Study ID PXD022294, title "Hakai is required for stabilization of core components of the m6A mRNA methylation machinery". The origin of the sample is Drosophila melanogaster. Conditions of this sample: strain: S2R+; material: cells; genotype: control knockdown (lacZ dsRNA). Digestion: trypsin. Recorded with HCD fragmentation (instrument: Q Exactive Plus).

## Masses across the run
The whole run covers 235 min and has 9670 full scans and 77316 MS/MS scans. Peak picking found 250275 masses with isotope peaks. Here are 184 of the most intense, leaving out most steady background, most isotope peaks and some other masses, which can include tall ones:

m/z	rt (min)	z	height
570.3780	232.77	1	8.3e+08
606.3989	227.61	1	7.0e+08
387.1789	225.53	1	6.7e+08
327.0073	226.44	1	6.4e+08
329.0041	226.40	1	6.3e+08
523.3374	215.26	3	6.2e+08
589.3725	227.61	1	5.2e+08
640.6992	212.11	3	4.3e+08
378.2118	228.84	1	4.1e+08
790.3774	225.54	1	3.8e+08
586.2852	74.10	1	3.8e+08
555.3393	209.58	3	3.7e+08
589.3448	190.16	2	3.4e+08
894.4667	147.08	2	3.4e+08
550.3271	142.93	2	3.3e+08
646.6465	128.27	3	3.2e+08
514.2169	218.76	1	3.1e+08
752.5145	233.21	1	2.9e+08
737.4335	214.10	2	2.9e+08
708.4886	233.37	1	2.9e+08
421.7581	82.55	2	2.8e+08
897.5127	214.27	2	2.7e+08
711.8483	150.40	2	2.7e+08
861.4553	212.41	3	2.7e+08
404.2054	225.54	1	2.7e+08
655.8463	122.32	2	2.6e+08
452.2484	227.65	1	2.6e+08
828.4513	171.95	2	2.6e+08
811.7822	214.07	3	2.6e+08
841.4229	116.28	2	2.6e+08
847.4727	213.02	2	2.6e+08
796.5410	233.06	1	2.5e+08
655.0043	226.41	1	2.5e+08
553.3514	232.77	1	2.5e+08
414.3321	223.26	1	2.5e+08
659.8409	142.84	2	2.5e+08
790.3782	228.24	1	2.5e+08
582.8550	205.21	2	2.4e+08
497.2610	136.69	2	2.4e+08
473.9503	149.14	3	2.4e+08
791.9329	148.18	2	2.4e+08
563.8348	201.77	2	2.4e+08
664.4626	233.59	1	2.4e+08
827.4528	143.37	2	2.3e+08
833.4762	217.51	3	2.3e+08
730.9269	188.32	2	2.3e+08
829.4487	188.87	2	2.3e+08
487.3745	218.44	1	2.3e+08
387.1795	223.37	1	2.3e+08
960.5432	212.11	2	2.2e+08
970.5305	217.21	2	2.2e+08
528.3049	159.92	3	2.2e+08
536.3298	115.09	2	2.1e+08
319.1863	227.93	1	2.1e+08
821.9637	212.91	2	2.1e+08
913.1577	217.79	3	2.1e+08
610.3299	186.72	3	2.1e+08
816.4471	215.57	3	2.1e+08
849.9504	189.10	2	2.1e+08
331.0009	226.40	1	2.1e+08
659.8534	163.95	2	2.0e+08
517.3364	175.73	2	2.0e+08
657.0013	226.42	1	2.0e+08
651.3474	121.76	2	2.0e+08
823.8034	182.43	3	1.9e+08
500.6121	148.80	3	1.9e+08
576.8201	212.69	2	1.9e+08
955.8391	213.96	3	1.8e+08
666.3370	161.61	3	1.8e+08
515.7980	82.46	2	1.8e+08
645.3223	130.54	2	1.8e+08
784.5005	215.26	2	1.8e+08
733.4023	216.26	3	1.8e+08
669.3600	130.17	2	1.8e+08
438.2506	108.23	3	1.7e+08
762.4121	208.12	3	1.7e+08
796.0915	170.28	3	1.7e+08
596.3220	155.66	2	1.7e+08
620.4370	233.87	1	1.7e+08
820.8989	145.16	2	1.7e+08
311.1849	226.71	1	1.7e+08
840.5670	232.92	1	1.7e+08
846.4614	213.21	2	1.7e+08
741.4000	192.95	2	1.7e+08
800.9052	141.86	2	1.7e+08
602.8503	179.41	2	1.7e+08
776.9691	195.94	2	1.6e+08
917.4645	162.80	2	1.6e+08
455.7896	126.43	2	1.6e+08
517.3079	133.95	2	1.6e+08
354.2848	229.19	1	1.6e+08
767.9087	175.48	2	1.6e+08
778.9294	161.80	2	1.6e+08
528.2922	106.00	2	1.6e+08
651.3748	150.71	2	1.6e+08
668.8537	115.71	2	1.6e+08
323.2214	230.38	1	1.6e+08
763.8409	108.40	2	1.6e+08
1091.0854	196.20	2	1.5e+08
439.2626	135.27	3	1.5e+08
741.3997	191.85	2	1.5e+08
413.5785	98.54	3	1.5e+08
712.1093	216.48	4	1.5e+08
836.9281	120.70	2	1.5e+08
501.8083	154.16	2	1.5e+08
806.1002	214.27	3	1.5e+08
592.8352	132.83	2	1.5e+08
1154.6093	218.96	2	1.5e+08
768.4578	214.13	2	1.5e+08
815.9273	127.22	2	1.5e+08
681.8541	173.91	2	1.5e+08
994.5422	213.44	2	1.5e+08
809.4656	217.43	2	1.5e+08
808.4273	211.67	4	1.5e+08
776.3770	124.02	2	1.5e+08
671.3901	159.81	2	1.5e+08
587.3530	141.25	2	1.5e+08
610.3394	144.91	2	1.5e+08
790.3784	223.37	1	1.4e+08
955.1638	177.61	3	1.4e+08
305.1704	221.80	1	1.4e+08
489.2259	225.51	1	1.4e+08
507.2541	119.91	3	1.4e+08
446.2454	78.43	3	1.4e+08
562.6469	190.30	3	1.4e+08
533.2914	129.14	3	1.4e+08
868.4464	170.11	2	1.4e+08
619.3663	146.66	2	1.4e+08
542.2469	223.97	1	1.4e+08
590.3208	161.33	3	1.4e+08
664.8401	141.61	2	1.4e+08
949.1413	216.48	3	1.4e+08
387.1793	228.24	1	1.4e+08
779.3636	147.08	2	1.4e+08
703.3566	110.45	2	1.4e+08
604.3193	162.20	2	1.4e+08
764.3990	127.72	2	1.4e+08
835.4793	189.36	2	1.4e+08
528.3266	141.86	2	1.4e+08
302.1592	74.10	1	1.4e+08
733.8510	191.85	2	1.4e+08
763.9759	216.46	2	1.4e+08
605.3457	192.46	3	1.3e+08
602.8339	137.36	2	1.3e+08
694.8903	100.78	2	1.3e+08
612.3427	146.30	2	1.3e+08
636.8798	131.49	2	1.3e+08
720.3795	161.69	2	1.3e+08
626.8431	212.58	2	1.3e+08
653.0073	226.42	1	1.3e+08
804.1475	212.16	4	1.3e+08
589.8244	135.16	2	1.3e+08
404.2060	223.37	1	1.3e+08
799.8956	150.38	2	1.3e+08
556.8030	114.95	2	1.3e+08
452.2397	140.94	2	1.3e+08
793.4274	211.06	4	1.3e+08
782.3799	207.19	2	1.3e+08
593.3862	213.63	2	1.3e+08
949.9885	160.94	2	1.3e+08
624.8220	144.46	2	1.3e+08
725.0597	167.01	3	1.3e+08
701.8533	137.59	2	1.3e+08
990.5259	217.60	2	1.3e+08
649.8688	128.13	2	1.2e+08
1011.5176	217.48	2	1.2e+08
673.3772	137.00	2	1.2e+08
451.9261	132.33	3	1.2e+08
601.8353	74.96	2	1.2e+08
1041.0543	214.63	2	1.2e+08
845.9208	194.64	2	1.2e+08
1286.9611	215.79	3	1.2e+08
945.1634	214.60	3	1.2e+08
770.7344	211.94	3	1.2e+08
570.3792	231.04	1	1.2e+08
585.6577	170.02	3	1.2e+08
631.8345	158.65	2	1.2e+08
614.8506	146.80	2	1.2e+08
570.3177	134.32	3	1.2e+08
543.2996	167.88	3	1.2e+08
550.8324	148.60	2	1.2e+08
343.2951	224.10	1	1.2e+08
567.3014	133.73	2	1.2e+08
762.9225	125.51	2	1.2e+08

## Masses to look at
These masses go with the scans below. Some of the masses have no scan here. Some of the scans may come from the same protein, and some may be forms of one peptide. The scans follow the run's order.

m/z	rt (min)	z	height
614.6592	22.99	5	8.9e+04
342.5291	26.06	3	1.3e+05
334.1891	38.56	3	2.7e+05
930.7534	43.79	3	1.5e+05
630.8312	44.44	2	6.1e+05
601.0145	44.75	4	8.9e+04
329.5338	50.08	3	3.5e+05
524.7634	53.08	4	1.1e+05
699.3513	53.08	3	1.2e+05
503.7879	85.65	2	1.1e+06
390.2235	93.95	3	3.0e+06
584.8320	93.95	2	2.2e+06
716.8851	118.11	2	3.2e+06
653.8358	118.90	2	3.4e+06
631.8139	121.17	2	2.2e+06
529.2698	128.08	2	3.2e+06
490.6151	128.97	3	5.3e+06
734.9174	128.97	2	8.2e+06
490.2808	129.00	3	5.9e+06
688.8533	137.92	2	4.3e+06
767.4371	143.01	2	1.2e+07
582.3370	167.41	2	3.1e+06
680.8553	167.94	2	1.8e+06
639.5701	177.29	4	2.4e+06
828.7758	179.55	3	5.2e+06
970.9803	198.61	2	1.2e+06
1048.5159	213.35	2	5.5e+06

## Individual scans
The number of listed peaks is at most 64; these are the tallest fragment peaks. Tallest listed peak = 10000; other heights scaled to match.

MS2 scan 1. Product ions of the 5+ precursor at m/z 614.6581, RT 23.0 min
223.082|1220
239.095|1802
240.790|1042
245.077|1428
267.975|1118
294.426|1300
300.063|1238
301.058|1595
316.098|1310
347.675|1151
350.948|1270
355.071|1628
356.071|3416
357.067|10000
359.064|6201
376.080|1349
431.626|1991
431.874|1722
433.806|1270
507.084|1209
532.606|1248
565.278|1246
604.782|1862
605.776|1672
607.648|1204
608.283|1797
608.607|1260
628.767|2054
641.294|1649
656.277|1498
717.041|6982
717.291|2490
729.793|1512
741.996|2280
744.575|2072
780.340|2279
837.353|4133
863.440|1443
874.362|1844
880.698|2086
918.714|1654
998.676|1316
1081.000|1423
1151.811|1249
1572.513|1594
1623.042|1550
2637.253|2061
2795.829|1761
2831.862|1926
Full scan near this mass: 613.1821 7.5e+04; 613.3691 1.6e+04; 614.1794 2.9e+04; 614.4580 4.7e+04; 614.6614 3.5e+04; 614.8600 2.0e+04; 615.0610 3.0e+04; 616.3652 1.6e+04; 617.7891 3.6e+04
Fragment ions: no ion series assigned
What it could be: no confident match

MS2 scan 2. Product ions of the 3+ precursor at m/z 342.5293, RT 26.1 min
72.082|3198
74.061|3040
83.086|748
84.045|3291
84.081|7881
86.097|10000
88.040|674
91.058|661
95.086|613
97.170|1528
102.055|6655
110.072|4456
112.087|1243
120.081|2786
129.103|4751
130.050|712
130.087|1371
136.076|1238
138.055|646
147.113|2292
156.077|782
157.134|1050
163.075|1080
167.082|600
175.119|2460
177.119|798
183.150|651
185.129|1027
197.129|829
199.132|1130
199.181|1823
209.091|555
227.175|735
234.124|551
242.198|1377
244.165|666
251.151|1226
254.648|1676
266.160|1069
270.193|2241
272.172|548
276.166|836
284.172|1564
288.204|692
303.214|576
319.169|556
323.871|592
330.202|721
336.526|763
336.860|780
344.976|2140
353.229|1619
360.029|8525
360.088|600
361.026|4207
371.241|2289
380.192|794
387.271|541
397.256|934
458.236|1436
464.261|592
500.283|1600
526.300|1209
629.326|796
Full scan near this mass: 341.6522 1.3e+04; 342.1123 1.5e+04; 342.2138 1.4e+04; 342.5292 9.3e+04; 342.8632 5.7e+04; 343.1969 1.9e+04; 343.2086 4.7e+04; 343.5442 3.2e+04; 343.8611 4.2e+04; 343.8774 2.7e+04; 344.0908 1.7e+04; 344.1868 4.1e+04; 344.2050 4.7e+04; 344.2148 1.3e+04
Fragment ions: 74.061: y1^2+ | 84.045: immonium E-H2O | 84.081: immonium K-NH3 | 86.097: immonium L/I | 102.055: immonium E | 110.072: immonium H | 112.087: immonium R-NH3 | 129.103: y1-H2O | 130.087: y1-NH3 | 147.113: y1 | 177.119: b3-H2O^2+ | 199.132: y3^2+ | 242.198: a2 | 254.648: y4-H2O^2+ | 266.160: y2-H2O | 270.193: b2 | 284.172: y2 | 319.169: y5-H2O^2+ | 336.526: prec-H2O^3+ | 336.860: prec-H2O^3+ iso1 | 353.229: b3-H2O | 371.241: b3 | 380.192: internal ELH | 397.256: y3 | 500.283: b4 | 526.300: y4 | 629.326: b5
What it could be: {"RITEELHK": "firm"}
From: Spermathreecae, isoform F (sp3, Q0KI33)

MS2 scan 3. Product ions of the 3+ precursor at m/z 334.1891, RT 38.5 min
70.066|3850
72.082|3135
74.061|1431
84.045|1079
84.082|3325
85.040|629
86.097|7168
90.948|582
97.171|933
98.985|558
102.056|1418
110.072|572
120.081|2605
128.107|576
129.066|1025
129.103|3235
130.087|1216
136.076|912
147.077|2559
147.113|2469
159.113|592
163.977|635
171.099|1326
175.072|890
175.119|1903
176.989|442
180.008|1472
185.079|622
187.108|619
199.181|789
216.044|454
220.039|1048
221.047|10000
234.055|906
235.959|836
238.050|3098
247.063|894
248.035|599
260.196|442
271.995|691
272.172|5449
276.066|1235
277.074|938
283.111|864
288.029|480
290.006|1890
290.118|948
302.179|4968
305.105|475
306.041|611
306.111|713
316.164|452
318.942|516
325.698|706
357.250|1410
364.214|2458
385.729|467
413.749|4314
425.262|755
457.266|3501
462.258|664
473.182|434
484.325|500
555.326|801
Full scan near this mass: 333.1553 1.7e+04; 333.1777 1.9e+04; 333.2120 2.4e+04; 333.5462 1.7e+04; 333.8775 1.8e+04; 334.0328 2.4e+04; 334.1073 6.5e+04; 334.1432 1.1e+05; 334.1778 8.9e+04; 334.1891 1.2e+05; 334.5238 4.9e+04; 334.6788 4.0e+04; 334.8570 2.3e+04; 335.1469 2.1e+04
Fragment ions: 70.066: immonium P | 72.082: immonium V | 84.045: immonium E-H2O | 86.097: immonium L/I | 102.056: immonium E | 147.077: a2 | 175.072: b2 | 175.119: y1 | 272.172: y2 | 364.214: y6^2+ | 413.749: y7^2+ | 457.266: y8^2+
What it could be: {"SSVGIREPR": "fair"}
From: Spermathreecae, isoform F (sp3, Q0KI33), if the peptide is right

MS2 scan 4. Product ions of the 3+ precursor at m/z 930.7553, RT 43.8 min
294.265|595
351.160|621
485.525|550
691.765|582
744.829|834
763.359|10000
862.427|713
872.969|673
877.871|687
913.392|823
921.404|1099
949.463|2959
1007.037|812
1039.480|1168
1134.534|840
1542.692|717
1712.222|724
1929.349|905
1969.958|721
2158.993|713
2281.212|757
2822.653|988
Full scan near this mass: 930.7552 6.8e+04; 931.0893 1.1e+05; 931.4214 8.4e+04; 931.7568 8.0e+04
Fragment ions: 763.359: y9 | 862.427: y10 | 921.404: b18^2+ | 949.463: y11 | 1039.480: b10 | 1134.534: y13 | 1542.692: b15
What it could be: {"SNQSTPTHSVSTSNNNNASVPSSGGGSSK": "tentative"}
From: Spermathreecae, isoform F (sp3, Q0KI33), if the peptide is right

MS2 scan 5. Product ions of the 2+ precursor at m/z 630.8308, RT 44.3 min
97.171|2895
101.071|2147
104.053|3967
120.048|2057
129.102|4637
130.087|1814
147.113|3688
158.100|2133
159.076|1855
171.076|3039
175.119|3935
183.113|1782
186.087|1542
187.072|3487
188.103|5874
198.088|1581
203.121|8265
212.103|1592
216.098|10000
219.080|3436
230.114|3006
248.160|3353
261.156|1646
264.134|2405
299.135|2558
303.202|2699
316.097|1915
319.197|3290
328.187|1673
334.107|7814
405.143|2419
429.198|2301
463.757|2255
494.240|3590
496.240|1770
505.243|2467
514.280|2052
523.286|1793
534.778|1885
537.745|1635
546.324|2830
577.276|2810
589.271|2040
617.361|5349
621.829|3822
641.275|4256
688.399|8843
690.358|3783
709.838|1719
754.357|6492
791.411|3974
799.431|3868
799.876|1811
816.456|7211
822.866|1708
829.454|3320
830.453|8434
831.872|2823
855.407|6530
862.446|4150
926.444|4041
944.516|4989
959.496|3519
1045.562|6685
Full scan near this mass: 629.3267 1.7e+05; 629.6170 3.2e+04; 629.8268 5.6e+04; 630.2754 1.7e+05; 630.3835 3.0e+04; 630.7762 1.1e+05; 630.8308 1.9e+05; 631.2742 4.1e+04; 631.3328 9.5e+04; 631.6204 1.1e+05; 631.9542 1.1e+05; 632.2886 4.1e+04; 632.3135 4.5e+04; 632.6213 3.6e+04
Fragment ions: 101.071: immonium Q | 129.102: y1-H2O | 130.087: y1-NH3 | 147.113: y1 | 188.103: a2 | 198.088: b2-H2O | 216.098: b2 | 248.160: y2 | 299.135: b3-H2O | 319.197: y3 | 463.757: y9-H2O^2+ | 514.280: y10-H2O^2+ | 523.286: y10^2+ | 546.324: y5 | 617.361: y6 | 621.829: prec-H2O^2+ | 688.399: y7 | 799.431: y8-NH3 | 816.456: y8 | 944.516: y9 | 1045.562: y10
What it could be: {"NTTQQAANLATK": "firm"}
From: Spermathreecae, isoform F (sp3, Q0KI33)

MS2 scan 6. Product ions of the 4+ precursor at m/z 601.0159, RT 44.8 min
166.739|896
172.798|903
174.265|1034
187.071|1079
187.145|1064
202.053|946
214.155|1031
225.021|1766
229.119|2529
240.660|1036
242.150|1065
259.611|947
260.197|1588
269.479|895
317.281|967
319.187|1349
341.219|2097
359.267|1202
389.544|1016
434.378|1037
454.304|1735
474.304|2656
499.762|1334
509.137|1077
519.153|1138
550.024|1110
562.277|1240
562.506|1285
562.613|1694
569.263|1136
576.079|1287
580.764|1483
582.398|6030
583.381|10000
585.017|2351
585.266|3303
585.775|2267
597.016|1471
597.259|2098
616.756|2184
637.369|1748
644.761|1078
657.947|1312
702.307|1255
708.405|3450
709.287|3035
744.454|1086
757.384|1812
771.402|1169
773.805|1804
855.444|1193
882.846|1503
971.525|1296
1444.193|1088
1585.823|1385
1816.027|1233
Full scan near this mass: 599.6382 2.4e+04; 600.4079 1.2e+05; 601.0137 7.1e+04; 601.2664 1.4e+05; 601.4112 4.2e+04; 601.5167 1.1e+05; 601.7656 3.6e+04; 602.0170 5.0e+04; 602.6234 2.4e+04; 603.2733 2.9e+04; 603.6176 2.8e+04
Fragment ions: 319.187: y5^2+ | 474.304: y4 | 585.017: prec-CH4SO^4+ | 585.266: prec-CH4SO^4+ iso1 | 585.775: y10^2+ | 637.369: y5 | 644.761: b11^2+ | 708.405: y6 | 709.287: b12^2+ | 773.805: b13^2+ | 855.444: y7 | 882.846: b15^2+
What it could be: {"M(diox)NQYHHASVMGEEM(ox)AYAQKK": "speculative", "MNQYHHASVM(diox)GEEM(ox)AYAQKK": "speculative"}
Positional isomers that this scan does not fully resolve.
From: GH24192p (Dmel\CG13671, Q9VSG9), if the peptide is right

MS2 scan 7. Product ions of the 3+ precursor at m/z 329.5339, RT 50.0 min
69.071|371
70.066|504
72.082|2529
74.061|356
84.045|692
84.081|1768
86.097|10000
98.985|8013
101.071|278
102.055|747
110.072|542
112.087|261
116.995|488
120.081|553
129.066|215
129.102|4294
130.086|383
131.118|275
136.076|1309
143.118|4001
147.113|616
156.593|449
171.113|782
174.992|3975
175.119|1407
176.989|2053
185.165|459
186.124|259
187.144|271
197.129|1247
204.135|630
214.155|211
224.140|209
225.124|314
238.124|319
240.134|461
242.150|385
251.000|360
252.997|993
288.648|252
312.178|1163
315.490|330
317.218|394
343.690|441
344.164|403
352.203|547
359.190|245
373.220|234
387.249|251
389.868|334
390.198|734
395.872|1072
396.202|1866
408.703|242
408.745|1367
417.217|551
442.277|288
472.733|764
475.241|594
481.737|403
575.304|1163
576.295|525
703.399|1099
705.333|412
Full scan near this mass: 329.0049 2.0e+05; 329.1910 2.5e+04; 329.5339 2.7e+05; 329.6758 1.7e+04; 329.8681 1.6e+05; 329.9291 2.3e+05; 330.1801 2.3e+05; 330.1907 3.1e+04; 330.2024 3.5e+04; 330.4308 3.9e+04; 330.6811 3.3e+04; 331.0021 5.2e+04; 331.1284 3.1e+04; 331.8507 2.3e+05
Fragment ions: no ion series assigned
What it could be: no reliable match

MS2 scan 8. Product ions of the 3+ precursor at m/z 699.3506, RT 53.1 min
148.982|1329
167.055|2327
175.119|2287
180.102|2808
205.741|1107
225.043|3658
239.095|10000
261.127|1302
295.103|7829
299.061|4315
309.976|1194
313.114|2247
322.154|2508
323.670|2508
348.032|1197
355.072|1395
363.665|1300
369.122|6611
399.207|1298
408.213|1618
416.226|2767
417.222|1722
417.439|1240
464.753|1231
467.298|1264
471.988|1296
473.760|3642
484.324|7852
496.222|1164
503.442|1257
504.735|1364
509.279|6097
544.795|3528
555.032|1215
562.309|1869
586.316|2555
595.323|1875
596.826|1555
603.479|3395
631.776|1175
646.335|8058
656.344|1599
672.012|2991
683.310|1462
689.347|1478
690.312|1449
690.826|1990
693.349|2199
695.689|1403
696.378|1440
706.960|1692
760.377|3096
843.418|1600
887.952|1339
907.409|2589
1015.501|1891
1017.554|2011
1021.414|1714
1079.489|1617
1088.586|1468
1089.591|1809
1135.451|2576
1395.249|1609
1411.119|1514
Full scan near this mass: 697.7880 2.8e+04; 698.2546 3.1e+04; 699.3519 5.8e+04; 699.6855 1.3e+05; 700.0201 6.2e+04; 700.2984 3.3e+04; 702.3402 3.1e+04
Fragment ions: 175.119: y1 | 322.154: y2 | 323.670: y5^2+ | 408.213: b8-H2O^2+ | 417.222: b8^2+ | 464.753: b9-H2O^2+ | 473.760: b9^2+ | 496.222: y8-NH3^2+ | 504.735: y8^2+ | 509.279: b10^2+ | 544.795: b11^2+ | 562.309: b5 | 586.316: b12-H2O^2+ | 595.323: b12^2+ | 646.335: y5 | 693.349: prec-H2O^3+ | 696.378: y6-CH4SO | 760.377: y6 | 843.418: y7-CH4SO | 887.952: b17^2+ | 907.409: y7 | 1015.501: y9-CH4SO | 1017.554: b10 | 1079.489: y9 | 1088.586: b11 | 1089.591: b11 iso1
What it could be: {"KPQAHPSSLAATM(ox)NPQVM(ox)R": "firm"}
From: Spermathreecae, isoform F (sp3, Q0KI33)

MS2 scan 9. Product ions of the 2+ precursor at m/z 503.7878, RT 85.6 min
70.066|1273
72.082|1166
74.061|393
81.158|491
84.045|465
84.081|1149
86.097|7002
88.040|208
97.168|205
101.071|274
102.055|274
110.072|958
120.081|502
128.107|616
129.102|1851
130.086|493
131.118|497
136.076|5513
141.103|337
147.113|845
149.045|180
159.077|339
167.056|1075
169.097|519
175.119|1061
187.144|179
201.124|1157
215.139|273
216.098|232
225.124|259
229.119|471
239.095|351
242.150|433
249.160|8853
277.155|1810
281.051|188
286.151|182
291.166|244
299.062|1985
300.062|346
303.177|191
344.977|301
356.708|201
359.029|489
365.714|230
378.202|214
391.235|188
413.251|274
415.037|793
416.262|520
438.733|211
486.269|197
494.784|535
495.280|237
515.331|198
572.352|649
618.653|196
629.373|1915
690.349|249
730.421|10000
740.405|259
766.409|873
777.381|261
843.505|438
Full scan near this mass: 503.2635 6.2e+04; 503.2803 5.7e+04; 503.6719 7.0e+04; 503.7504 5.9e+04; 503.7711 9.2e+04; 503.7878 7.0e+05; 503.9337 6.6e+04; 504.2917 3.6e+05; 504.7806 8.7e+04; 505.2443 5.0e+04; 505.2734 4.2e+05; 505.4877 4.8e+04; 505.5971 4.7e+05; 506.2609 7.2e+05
Fragment ions: 72.082: immonium V | 74.061: immonium T | 84.045: immonium Q-NH3 | 86.097: immonium L/I | 101.071: immonium Q | 136.076: immonium Y | 159.077: internal TG | 175.119: y1 | 187.144: internal IT-CO | 215.139: internal IT | 216.098: internal TGG | 242.150: internal LQ | 249.160: a2 | 277.155: b2 | 286.151: y2-NH3 | 303.177: y2 | 356.708: y7-H2O^2+ | 365.714: y7^2+ | 378.202: b3 | 413.251: y8-H2O^2+ | 416.262: y3 | 494.784: prec-H2O^2+ | 495.280: prec-NH3^2+ | 515.331: y4 | 572.352: y5 | 629.373: y6 | 730.421: y7 | 843.505: y8
What it could be: {"YITGGVLQR": "firm"}
From: Spermathreecae, isoform F (sp3, Q0KI33)

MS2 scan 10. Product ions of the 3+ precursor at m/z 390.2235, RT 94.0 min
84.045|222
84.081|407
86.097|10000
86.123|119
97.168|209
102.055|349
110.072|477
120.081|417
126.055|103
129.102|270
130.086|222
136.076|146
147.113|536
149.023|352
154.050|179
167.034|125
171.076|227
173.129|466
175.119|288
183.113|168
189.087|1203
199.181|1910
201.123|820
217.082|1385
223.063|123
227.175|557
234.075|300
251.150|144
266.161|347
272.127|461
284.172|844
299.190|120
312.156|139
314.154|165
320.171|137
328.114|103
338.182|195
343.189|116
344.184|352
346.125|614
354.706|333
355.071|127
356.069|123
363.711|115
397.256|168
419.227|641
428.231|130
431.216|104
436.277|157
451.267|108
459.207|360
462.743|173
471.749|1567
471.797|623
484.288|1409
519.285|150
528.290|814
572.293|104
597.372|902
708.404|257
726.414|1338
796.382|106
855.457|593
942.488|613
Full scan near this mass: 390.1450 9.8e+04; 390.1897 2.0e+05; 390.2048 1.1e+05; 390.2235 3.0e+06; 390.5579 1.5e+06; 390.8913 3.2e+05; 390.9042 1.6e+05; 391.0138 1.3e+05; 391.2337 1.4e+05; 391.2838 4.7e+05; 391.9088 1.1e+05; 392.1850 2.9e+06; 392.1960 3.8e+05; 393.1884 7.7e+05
Fragment ions: 84.045: immonium E-H2O | 84.081: immonium K-NH3 | 86.097: immonium L/I | 102.055: immonium E | 110.072: immonium H | 129.102: y1-H2O | 130.086: y1-NH3 | 147.113: y1 | 173.129: internal LS-CO | 183.113: internal LS-H2O | 189.087: internal SE-CO | 199.181: a2 | 201.123: internal LS | 217.082: internal SE | 227.175: b2 | 251.150: internal LH | 266.161: y2-H2O | 284.172: y2 | 299.190: y5^2+ | 320.171: internal SLH-H2O | 328.114: internal SEE-H2O | 338.182: internal SLH | 346.125: internal SEE | 354.706: y6-H2O^2+ | 363.711: y6^2+ | 397.256: y3 | 419.227: y7-H2O^2+ | 428.231: y7^2+ | 451.267: internal ISLH | 459.207: internal LSEE | 462.743: y8-H2O^2+ | 471.749: y8^2+ | 484.288: y4 | 519.285: y9-H2O^2+ | 528.290: y9^2+ | 572.293: b5 | 597.372: y5 | 708.404: y6-H2O | 726.414: y6 | 855.457: y7 | 942.488: y8
What it could be: {"ILSEEISLHK": "firm"}
From: GH07226p (Dmel\CG3907, Q6IDE2)

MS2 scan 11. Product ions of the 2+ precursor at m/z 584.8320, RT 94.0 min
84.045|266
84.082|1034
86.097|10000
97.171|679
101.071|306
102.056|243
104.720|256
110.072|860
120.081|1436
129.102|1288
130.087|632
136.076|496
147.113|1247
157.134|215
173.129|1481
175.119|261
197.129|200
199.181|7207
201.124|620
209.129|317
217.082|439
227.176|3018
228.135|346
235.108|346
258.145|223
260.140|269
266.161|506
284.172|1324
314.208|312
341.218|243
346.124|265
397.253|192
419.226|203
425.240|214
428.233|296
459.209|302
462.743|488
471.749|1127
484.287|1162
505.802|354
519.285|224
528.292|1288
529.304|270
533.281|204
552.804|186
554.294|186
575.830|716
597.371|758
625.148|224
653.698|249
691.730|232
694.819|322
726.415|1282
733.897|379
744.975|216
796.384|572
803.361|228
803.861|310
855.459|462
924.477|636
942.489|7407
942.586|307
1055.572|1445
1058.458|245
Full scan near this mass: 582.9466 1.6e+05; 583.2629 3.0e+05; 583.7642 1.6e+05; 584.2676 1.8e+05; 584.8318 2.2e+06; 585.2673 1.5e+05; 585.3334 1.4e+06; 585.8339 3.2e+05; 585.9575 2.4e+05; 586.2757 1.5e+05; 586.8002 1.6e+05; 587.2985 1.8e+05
Same neutral mass as scan 10, in a different charge state and at about the same time. The peaks in common include that scan's y4, y5, y6, y7, y7^2+, y8, y8^2+ and y9^2+.
Fragment ions: 84.045: immonium E-H2O | 84.082: immonium K-NH3 | 86.097: immonium L/I | 102.056: immonium E | 110.072: immonium H | 129.102: y1-H2O | 130.087: y1-NH3 | 147.113: y1 | 173.129: internal LS-CO | 199.181: a2 | 201.124: internal LS | 217.082: internal SE | 227.176: b2 | 266.161: y2-H2O | 284.172: y2 | 314.208: b3 | 346.124: internal SEE | 397.253: y3 | 419.226: y7-H2O^2+ | 425.240: b4-H2O | 428.233: y7^2+ | 459.209: internal LSEE | 462.743: y8-H2O^2+ | 471.749: y8^2+ | 484.287: y4 | 519.285: y9-H2O^2+ | 528.292: y9^2+ | 575.830: prec-H2O^2+ | 597.371: y5 | 726.415: y6 | 855.459: y7 | 924.477: y8-H2O | 942.489: y8 | 1055.572: y9
What it could be: {"ILSEEISLHK": "firm"}
From: GH07226p (Dmel\CG3907, Q6IDE2)

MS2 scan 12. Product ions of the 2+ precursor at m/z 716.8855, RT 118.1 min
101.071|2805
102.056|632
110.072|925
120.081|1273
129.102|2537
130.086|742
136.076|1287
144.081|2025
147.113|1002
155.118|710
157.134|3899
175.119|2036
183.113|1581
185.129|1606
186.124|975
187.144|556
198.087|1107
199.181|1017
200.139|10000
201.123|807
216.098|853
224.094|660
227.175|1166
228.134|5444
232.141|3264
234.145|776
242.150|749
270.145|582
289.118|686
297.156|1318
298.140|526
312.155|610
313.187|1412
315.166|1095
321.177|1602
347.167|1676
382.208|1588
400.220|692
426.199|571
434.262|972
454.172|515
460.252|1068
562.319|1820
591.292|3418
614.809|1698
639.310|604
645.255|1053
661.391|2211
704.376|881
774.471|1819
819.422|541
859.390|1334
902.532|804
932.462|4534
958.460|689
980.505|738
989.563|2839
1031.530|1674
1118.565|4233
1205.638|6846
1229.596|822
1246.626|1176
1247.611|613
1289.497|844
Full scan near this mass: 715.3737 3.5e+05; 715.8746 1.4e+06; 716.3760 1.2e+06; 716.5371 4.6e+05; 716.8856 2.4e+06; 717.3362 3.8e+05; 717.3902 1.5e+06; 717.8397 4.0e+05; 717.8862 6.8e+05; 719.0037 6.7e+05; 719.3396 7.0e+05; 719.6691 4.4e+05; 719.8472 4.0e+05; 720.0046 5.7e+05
Fragment ions: 101.071: immonium Q | 102.056: immonium E | 129.102: y1-H2O | 130.086: y1-NH3 | 147.113: y1 | 200.139: a2 | 228.134: b2 | 234.145: y2 | 297.156: b3-H2O | 298.140: b3-NH3 | 315.166: b3 | 321.177: y3 | 426.199: b4-H2O | 434.262: y4 | 562.319: y5 | 661.391: y6 | 774.471: y7 | 902.532: y8 | 989.563: y9 | 1205.638: y11
What it could be: {"NLSESQLVQLSSK": "firm"}
From: Spermathreecae, isoform F (sp3, Q0KI33)

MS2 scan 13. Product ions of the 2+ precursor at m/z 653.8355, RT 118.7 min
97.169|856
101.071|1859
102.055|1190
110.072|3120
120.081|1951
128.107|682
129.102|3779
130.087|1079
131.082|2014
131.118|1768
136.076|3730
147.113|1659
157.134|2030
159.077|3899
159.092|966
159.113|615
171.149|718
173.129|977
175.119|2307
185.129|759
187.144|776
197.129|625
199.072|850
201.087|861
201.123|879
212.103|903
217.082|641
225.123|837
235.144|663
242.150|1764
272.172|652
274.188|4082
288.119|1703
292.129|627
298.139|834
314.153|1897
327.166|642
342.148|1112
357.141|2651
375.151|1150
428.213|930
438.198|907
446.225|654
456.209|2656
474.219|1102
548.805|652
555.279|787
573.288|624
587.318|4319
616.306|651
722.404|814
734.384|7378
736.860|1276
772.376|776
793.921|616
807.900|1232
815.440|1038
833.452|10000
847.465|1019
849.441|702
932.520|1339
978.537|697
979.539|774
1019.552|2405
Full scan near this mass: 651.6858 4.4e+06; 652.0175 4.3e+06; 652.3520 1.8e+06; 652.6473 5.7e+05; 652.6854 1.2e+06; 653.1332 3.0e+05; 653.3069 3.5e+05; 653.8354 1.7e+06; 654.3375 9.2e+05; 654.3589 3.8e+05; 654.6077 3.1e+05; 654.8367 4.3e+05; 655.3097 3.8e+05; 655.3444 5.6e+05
Fragment ions: 102.055: immonium E | 120.081: immonium F | 131.082: a2 | 159.077: b2 | 175.119: y1 | 199.072: internal ES-H2O | 201.087: internal AE | 217.082: internal ES | 274.188: y2 | 288.119: b3 | 357.141: b4-H2O | 375.151: b4 | 446.225: a5 | 456.209: b5-H2O | 474.219: b5 | 555.279: b6-H2O | 573.288: b6 | 587.318: y5 | 734.384: y6 | 815.440: y7-H2O | 833.452: y7 | 932.520: y8 | 1019.552: y9
What it could be: {"SAESVVFPTDVR": "firm"}
From: GH24192p (Dmel\CG13671, Q9VSG9)

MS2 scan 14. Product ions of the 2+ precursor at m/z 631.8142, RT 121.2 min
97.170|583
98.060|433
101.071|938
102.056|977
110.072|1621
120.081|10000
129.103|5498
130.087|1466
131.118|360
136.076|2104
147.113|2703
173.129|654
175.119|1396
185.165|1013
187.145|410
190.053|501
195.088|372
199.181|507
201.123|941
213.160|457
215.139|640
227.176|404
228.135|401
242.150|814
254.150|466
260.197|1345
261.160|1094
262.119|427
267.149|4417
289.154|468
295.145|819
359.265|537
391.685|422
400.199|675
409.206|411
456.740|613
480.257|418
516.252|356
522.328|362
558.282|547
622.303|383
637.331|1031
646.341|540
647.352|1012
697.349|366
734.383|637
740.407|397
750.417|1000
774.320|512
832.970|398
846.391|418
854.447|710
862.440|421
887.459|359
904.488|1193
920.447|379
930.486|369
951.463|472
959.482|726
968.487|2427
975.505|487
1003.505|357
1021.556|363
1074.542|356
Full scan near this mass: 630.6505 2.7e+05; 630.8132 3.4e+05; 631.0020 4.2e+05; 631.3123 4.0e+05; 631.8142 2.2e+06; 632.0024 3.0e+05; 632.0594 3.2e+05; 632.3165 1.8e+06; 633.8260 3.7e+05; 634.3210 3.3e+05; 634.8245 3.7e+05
Fragment ions: 120.081: immonium F | 129.103: y1-H2O | 130.087: y1-NH3 | 136.076: immonium Y | 147.113: y1 | 185.165: internal VI-CO | 213.160: internal VI | 260.197: y2 | 262.119: internal FN | 267.149: a2 | 295.145: b2 | 359.265: y3 | 522.328: y4 | 558.282: y9^2+ | 740.407: y6 | 854.447: y7 | 904.488: y8-CH4SO | 951.463: y8-NH3 | 968.487: y8
What it could be: {"FFNNM(ox)AYVIK": "firm"}
From: Spermathreecae, isoform F (sp3, Q0KI33)

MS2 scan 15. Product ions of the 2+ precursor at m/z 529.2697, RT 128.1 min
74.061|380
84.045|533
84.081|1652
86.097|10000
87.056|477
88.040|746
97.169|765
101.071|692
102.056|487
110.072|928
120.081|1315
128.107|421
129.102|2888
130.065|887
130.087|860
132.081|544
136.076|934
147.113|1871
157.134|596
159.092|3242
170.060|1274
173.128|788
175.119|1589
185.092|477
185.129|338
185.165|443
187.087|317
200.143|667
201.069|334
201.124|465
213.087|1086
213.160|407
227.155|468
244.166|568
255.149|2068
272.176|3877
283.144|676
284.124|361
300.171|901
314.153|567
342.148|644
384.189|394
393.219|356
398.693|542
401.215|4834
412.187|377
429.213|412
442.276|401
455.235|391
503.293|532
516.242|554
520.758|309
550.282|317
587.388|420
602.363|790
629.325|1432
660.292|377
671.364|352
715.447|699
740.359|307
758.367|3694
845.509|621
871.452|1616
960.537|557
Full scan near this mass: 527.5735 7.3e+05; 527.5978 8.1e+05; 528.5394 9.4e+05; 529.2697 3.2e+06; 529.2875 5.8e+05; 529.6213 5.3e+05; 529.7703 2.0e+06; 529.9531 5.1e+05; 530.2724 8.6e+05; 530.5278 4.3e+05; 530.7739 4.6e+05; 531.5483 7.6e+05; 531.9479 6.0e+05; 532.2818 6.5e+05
Fragment ions: 84.045: immonium E-H2O | 86.097: immonium L/I | 88.040: immonium D | 102.056: immonium E | 159.092: immonium W | 175.119: y1 | 185.092: internal DP-CO | 213.087: internal DP | 272.176: a2 | 300.171: b2 | 384.189: y3-NH3 | 401.215: y3 | 429.213: b3 | 516.242: y4 | 520.758: prec-NH3^2+ | 629.325: y5 | 740.359: y6-H2O | 758.367: y6 | 871.452: y7
What it could be: {"WLELDPER": "firm"}
From: GH24192p (Dmel\CG13671, Q9VSG9)

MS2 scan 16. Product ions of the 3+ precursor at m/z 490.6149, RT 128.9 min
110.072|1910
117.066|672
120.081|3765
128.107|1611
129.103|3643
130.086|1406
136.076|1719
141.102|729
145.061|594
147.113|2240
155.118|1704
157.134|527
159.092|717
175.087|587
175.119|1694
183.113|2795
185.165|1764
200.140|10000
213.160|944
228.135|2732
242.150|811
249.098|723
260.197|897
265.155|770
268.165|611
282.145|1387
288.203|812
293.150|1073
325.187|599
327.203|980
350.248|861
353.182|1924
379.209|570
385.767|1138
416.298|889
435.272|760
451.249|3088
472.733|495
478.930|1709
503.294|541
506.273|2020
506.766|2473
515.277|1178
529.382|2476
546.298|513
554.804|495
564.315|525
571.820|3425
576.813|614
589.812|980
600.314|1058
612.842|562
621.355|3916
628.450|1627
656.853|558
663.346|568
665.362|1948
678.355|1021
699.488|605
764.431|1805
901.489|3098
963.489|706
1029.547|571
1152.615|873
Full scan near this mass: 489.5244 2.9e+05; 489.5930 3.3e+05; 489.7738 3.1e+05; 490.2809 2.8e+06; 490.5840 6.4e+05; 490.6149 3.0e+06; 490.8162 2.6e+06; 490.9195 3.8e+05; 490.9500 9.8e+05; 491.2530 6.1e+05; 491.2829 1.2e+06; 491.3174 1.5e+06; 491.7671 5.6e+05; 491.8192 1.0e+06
Fragment ions: 110.072: immonium H | 129.103: y1-H2O | 130.086: y1-NH3 | 136.076: immonium Y | 147.113: y1 | 185.165: internal LV-CO | 200.140: a2 | 213.160: internal LV | 228.135: b2 | 242.150: internal LQ | 260.197: y2 | 327.203: b3 | 379.209: internal LQH | 451.249: y7^2+ | 506.766: y8-NH3^2+ | 515.277: y8^2+ | 571.820: y9^2+ | 612.842: y10-NH3^2+ | 621.355: y10^2+ | 665.362: y5 | 764.431: y6 | 901.489: y7 | 1029.547: y8
What it could be: {"NLVLQHVNQYLK picked at isotope +1": "firm"}
From: GH24192p (Dmel\CG13671, Q9VSG9)

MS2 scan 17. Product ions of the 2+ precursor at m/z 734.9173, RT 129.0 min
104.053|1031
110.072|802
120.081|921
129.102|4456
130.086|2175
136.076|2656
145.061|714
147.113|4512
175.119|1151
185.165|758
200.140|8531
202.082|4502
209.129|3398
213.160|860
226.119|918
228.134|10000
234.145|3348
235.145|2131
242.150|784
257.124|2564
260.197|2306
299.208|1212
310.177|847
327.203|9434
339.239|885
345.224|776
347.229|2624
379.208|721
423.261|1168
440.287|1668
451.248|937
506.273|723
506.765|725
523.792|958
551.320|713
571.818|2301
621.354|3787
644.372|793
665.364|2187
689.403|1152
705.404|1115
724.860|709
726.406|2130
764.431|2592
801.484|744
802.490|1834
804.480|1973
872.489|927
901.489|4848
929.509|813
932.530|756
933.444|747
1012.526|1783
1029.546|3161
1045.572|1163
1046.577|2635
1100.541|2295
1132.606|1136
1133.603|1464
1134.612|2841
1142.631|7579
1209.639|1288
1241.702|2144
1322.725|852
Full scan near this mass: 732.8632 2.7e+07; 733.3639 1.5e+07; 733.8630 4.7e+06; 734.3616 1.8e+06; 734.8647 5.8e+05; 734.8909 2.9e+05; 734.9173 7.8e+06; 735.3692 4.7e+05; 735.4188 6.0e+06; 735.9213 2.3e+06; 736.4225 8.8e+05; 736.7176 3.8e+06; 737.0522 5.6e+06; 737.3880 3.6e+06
Fragment ions: 110.072: immonium H | 129.102: y1-H2O | 130.086: y1-NH3 | 136.076: immonium Y | 147.113: y1 | 185.165: internal LV-CO | 200.140: a2 | 213.160: internal LV | 228.134: b2 | 242.150: internal LQ | 260.197: y2 | 299.208: a3 | 310.177: b3-NH3 | 327.203: b3 | 379.208: internal LQH | 423.261: y3 | 440.287: b4 | 451.248: y7^2+ | 506.765: y8-NH3^2+ | 523.792: b9^2+ | 551.320: y4 | 571.818: y9^2+ | 621.354: y10^2+ | 665.364: y5 | 705.404: b6 | 726.406: prec-NH3^2+ | 764.431: y6 | 804.480: b7 | 901.489: y7 | 1012.526: y8-NH3 | 1029.546: y8 | 1046.577: b9 | 1142.631: y9 | 1209.639: b10 | 1241.702: y10 | 1322.725: b11
What it could be: {"NLVLQHVNQYLK": "firm"}
From: GH24192p (Dmel\CG13671, Q9VSG9)

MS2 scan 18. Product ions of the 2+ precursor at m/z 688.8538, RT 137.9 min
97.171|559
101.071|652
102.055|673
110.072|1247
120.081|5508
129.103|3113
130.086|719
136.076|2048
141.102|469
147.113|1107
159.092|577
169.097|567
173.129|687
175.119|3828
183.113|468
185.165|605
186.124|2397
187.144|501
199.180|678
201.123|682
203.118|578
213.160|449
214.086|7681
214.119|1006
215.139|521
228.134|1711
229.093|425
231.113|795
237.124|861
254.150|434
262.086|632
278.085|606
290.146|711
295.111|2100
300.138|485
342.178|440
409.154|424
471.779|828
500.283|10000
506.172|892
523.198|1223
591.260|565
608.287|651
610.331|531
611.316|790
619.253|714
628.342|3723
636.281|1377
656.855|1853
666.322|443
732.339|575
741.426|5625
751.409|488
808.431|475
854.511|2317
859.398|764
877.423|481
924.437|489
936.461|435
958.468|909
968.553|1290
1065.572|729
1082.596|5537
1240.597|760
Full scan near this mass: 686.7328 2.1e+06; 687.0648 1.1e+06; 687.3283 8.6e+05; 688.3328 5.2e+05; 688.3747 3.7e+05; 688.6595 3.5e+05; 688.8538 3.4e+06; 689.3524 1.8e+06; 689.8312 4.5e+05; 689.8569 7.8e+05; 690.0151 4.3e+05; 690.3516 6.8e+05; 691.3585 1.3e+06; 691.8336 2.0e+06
Fragment ions: 101.071: immonium Q | 120.081: immonium F | 175.119: y1 | 228.134: internal NL | 229.093: internal NN | 231.113: b2-CH4SO | 262.086: internal M(ox)N | 290.146: y2 | 295.111: b2 | 342.178: internal NNL | 409.154: b3 | 500.283: y4 | 506.172: b4-NH3 | 523.198: b4 | 608.287: a5 | 610.331: y5-H2O | 611.316: y5-NH3 | 619.253: b5-NH3 | 628.342: y5 | 636.281: b5 | 656.855: prec-CH4SO^2+ | 732.339: b6-NH3 | 741.426: y6 | 854.511: y7 | 877.423: b7 | 968.553: y8 | 1065.572: y9-NH3 | 1082.596: y9
What it could be: {"FM(ox)NNLLQPLDR": "firm"}
From: GH24192p (Dmel\CG13671, Q9VSG9)

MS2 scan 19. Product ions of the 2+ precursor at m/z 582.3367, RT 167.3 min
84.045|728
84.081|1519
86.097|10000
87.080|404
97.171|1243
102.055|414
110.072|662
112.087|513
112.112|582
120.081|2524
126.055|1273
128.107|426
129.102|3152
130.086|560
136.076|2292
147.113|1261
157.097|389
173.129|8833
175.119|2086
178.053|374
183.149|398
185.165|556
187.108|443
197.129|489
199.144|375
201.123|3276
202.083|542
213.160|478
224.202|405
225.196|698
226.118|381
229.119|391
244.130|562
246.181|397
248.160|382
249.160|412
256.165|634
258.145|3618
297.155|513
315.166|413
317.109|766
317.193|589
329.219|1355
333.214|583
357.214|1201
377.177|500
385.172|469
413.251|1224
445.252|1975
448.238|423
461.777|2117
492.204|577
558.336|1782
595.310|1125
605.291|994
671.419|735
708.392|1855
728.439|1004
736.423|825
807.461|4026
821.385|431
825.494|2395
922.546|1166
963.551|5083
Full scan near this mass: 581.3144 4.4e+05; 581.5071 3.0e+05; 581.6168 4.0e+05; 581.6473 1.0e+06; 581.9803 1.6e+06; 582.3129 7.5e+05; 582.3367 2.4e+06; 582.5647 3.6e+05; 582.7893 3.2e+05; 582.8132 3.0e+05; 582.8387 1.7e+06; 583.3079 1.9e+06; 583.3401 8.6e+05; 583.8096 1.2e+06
Fragment ions: 84.081: immonium K-NH3 | 86.097: immonium L/I | 120.081: immonium F | 129.102: y1-H2O | 130.086: y1-NH3 | 147.113: y1 | 157.097: internal GV | 173.129: a2 | 185.165: internal VI-CO | 187.108: internal SV | 199.144: internal VV | 201.123: b2 | 213.160: internal VI | 246.181: y2 | 256.165: internal GVV | 258.145: b3 | 329.219: a4 | 333.214: y3 | 357.214: b4 | 445.252: y8-NH3^2+ | 448.238: y4 | 595.310: y5 | 708.392: y6 | 807.461: y7 | 963.551: y9
What it could be: {"SLGVVIFDSVK": "firm"}
From: GH24192p (Dmel\CG13671, Q9VSG9)

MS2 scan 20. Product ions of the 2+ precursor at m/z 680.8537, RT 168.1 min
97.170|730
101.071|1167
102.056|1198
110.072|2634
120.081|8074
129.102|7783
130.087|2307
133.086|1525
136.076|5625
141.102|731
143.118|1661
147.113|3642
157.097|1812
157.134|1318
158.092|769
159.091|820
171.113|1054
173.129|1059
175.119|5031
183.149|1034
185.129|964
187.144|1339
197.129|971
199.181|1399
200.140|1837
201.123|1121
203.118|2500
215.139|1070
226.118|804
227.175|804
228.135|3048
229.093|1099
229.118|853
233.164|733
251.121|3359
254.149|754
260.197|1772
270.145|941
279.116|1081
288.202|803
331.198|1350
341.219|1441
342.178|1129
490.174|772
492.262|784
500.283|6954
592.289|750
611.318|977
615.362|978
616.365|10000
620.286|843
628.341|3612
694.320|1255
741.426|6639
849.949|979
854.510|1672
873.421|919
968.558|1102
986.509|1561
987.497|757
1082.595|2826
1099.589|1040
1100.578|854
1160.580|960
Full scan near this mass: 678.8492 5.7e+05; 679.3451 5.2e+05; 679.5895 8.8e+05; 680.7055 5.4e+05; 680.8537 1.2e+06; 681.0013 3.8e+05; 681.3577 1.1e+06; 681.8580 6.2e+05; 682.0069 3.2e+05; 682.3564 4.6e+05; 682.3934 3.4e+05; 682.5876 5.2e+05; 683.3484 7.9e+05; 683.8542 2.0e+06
Relative to scan 18, the neutral mass is about 16.00 Da lighter. The peaks in common include that scan's y1, y4, y5, y6, y7, y8 and y9. Moved by the same mass: scan 18's b2 to 279.116, b5 to 620.286.
Fragment ions: 101.071: immonium Q | 120.081: immonium F | 158.092: y1-NH3 | 175.119: y1 | 251.121: a2 | 279.116: b2 | 341.219: internal NLL | 342.178: internal NNL | 490.174: b4-NH3 | 500.283: y4 | 592.289: a5 | 611.318: y5-NH3 | 620.286: b5 | 628.341: y5 | 741.426: y6 | 854.510: y7 | 968.558: y8 | 1082.595: y9
What it could be: {"FMNNLLQPLDR": "firm"}
From: GH24192p (Dmel\CG13671, Q9VSG9)

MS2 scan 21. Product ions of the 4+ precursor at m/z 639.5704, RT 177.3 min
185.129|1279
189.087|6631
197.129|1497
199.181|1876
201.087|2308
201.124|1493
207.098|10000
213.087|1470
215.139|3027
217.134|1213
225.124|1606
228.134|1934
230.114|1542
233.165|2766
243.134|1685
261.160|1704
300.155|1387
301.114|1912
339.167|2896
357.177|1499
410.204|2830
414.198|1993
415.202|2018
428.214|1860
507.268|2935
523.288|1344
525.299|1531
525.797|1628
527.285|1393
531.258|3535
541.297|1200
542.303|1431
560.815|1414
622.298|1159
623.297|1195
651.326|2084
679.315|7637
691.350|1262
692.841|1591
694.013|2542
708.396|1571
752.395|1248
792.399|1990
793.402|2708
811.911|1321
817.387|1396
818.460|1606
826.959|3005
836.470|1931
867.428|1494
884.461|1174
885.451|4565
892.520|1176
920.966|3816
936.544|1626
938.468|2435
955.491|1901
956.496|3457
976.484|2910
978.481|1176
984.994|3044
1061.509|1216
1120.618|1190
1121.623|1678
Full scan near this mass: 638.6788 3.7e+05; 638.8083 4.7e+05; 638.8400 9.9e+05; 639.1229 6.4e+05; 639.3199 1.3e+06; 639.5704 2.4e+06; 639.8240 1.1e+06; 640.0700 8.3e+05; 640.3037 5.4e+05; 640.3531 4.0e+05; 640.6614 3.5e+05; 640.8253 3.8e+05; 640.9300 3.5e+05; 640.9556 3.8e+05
Fragment ions: 228.134: b3 | 300.155: internal VAE | 339.167: b4-H2O | 357.177: b4 | 811.911: y13^2+ | 867.428: y7 | 885.451: y14^2+ | 920.966: y15^2+ | 956.496: b17-H2O^2+ | 976.484: y16-NH3^2+ | 978.481: y8-NH3 | 984.994: y16^2+
What it could be: {"GVAETQQAFELHFTKELETYGR picked at isotope +1": "good"}
From: Spermathreecae, isoform F (sp3, Q0KI33)

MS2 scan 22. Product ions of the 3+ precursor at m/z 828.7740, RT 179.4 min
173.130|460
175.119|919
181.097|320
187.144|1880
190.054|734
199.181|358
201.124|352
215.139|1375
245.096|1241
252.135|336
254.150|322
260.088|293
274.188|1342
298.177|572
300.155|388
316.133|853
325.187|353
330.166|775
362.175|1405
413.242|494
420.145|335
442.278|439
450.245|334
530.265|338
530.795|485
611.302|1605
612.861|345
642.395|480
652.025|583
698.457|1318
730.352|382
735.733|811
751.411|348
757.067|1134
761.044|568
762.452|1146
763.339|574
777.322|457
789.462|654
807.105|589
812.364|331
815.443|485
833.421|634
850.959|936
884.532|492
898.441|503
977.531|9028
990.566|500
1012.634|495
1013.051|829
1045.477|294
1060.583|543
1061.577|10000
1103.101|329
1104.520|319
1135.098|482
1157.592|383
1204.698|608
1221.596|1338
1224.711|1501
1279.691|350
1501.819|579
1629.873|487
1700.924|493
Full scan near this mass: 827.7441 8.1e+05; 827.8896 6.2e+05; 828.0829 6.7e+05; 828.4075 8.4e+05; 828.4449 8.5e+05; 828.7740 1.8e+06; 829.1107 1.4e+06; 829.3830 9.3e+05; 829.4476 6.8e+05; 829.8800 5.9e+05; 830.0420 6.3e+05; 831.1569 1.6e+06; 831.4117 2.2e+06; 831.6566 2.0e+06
Fragment ions: 175.119: y1 | 187.144: a2 | 215.139: b2 | 245.096: internal M(ox)P | 254.150: internal PGV | 274.188: y2 | 298.177: b3-CH4SO | 316.133: internal M(ox)PA | 325.187: internal APGV | 362.175: b3 | 530.265: b5 | 612.861: y10^2+ | 698.457: y6 | 751.411: y13^2+ | 757.067: y22^3+ | 807.105: prec-CH4SO^3+ | 815.443: y15^2+ | 850.959: y16^2+ | 884.532: y7 | 977.531: y19^2+ | 1012.634: y8 | 1013.051: y20^2+ | 1061.577: y21^2+ | 1103.101: y22-CH4SO^2+ | 1135.098: y22^2+ | 1224.711: y10 | 1501.819: y13 | 1629.873: y15 | 1700.924: y16
What it could be: {"TLM(ox)PAPGVAGAGGYPDKWPTLIVR picked at isotope +1": "firm"}
From: GH24192p (Dmel\CG13671, Q9VSG9)

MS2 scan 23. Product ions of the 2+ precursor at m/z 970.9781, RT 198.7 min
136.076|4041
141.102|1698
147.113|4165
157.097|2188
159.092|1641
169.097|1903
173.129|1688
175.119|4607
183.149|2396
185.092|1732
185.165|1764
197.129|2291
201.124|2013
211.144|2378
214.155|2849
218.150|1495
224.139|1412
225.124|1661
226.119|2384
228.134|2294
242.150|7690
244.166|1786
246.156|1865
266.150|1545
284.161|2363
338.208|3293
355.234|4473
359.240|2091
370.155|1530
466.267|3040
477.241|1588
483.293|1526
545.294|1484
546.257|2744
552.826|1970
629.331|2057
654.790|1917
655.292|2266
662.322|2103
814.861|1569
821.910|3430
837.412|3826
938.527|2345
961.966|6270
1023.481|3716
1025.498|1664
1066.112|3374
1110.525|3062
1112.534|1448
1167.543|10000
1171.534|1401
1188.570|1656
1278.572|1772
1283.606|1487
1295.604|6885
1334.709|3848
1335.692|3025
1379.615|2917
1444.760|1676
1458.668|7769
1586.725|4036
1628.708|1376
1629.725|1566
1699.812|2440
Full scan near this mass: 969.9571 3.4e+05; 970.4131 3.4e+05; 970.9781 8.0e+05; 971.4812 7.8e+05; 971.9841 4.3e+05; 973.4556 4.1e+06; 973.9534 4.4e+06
Fragment ions: 136.076: immonium Y | 159.092: immonium W | 175.119: y1 | 214.155: a2 | 224.139: b2-H2O | 225.124: b2-NH3 | 242.150: b2 | 246.156: y2 | 338.208: b3-NH3 | 355.234: b3 | 359.240: y3 | 466.267: b4-NH3 | 483.293: b4 | 629.331: b5-NH3 | 837.412: y7 | 961.966: prec-H2O^2+ | 1023.481: y8 | 1110.525: y9 | 1167.543: y10 | 1278.572: y11-NH3 | 1295.604: y11 | 1458.668: y12 | 1586.725: y13 | 1699.812: y14
What it could be: {"QLLQYQGSWSFEDLAR": "firm"}
From: GH24192p (Dmel\CG13671, Q9VSG9)

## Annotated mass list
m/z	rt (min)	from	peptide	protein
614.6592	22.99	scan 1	unknown	-
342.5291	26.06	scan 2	RITEELHK	sp3
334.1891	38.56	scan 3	SSVGIREPR (uncertain)	sp3, if the peptide is right
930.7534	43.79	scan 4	SNQSTPTHSVSTSNNNNASVPSSGGGSSK (uncertain)	sp3, if the peptide is right
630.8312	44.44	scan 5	NTTQQAANLATK	sp3
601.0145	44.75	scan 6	M(diox)NQYHHASVMGEEM(ox)AYAQKK (only a guess)	GH24192p (Q9VSG9), if the peptide is right
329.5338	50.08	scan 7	unknown	-
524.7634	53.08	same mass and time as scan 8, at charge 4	KPQAHPSSLAATM(ox)NPQVM(ox)R	sp3
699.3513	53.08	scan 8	KPQAHPSSLAATM(ox)NPQVM(ox)R	sp3
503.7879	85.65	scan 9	YITGGVLQR	sp3
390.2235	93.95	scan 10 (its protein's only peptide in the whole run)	ILSEEISLHK	GH07226p (Q6IDE2) (rests on one peptide)
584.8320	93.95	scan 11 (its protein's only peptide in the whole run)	ILSEEISLHK	GH07226p (Q6IDE2) (rests on one peptide)
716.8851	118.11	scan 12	NLSESQLVQLSSK	sp3
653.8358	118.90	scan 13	SAESVVFPTDVR	GH24192p (Q9VSG9)
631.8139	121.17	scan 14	FFNNM(ox)AYVIK	sp3
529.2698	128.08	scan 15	WLELDPER	GH24192p (Q9VSG9)
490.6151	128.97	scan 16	NLVLQHVNQYLK picked at isotope +1	GH24192p (Q9VSG9)
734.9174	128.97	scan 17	NLVLQHVNQYLK	GH24192p (Q9VSG9)
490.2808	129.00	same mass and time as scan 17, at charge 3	NLVLQHVNQYLK	GH24192p (Q9VSG9)
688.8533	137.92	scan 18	FM(ox)NNLLQPLDR	GH24192p (Q9VSG9)
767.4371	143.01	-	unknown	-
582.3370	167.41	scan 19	SLGVVIFDSVK	GH24192p (Q9VSG9)
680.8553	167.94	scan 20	FMNNLLQPLDR	GH24192p (Q9VSG9)
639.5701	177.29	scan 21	GVAETQQAFELHFTKELETYGR picked at isotope +1	sp3
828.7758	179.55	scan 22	TLM(ox)PAPGVAGAGGYPDKWPTLIVR picked at isotope +1	GH24192p (Q9VSG9)
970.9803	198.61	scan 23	QLLQYQGSWSFEDLAR	GH24192p (Q9VSG9)
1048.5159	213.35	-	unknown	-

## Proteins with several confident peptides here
- Scans 2, 5, 8, 9, 12, 14 and 21: 7 peptides of Spermathreecae, isoform F (sp3, Q0KI33). These scans cover residues 162-173, 190-197, 348-369, 786-795, 825-833, 850-862 and 880-898 of its 1142 residues. Scans 3 and 4 may belong here too.
- Scans 13, 15, 16, 17, 18, 19, 20, 22 and 23: 7 peptides of GH24192p (Dmel\CG13671, Q9VSG9). These scans cover residues 98-121, 126-152, 192-199, 438-448, 601-612 and 655-666 of its 698 residues. Scan 6 may belong here too.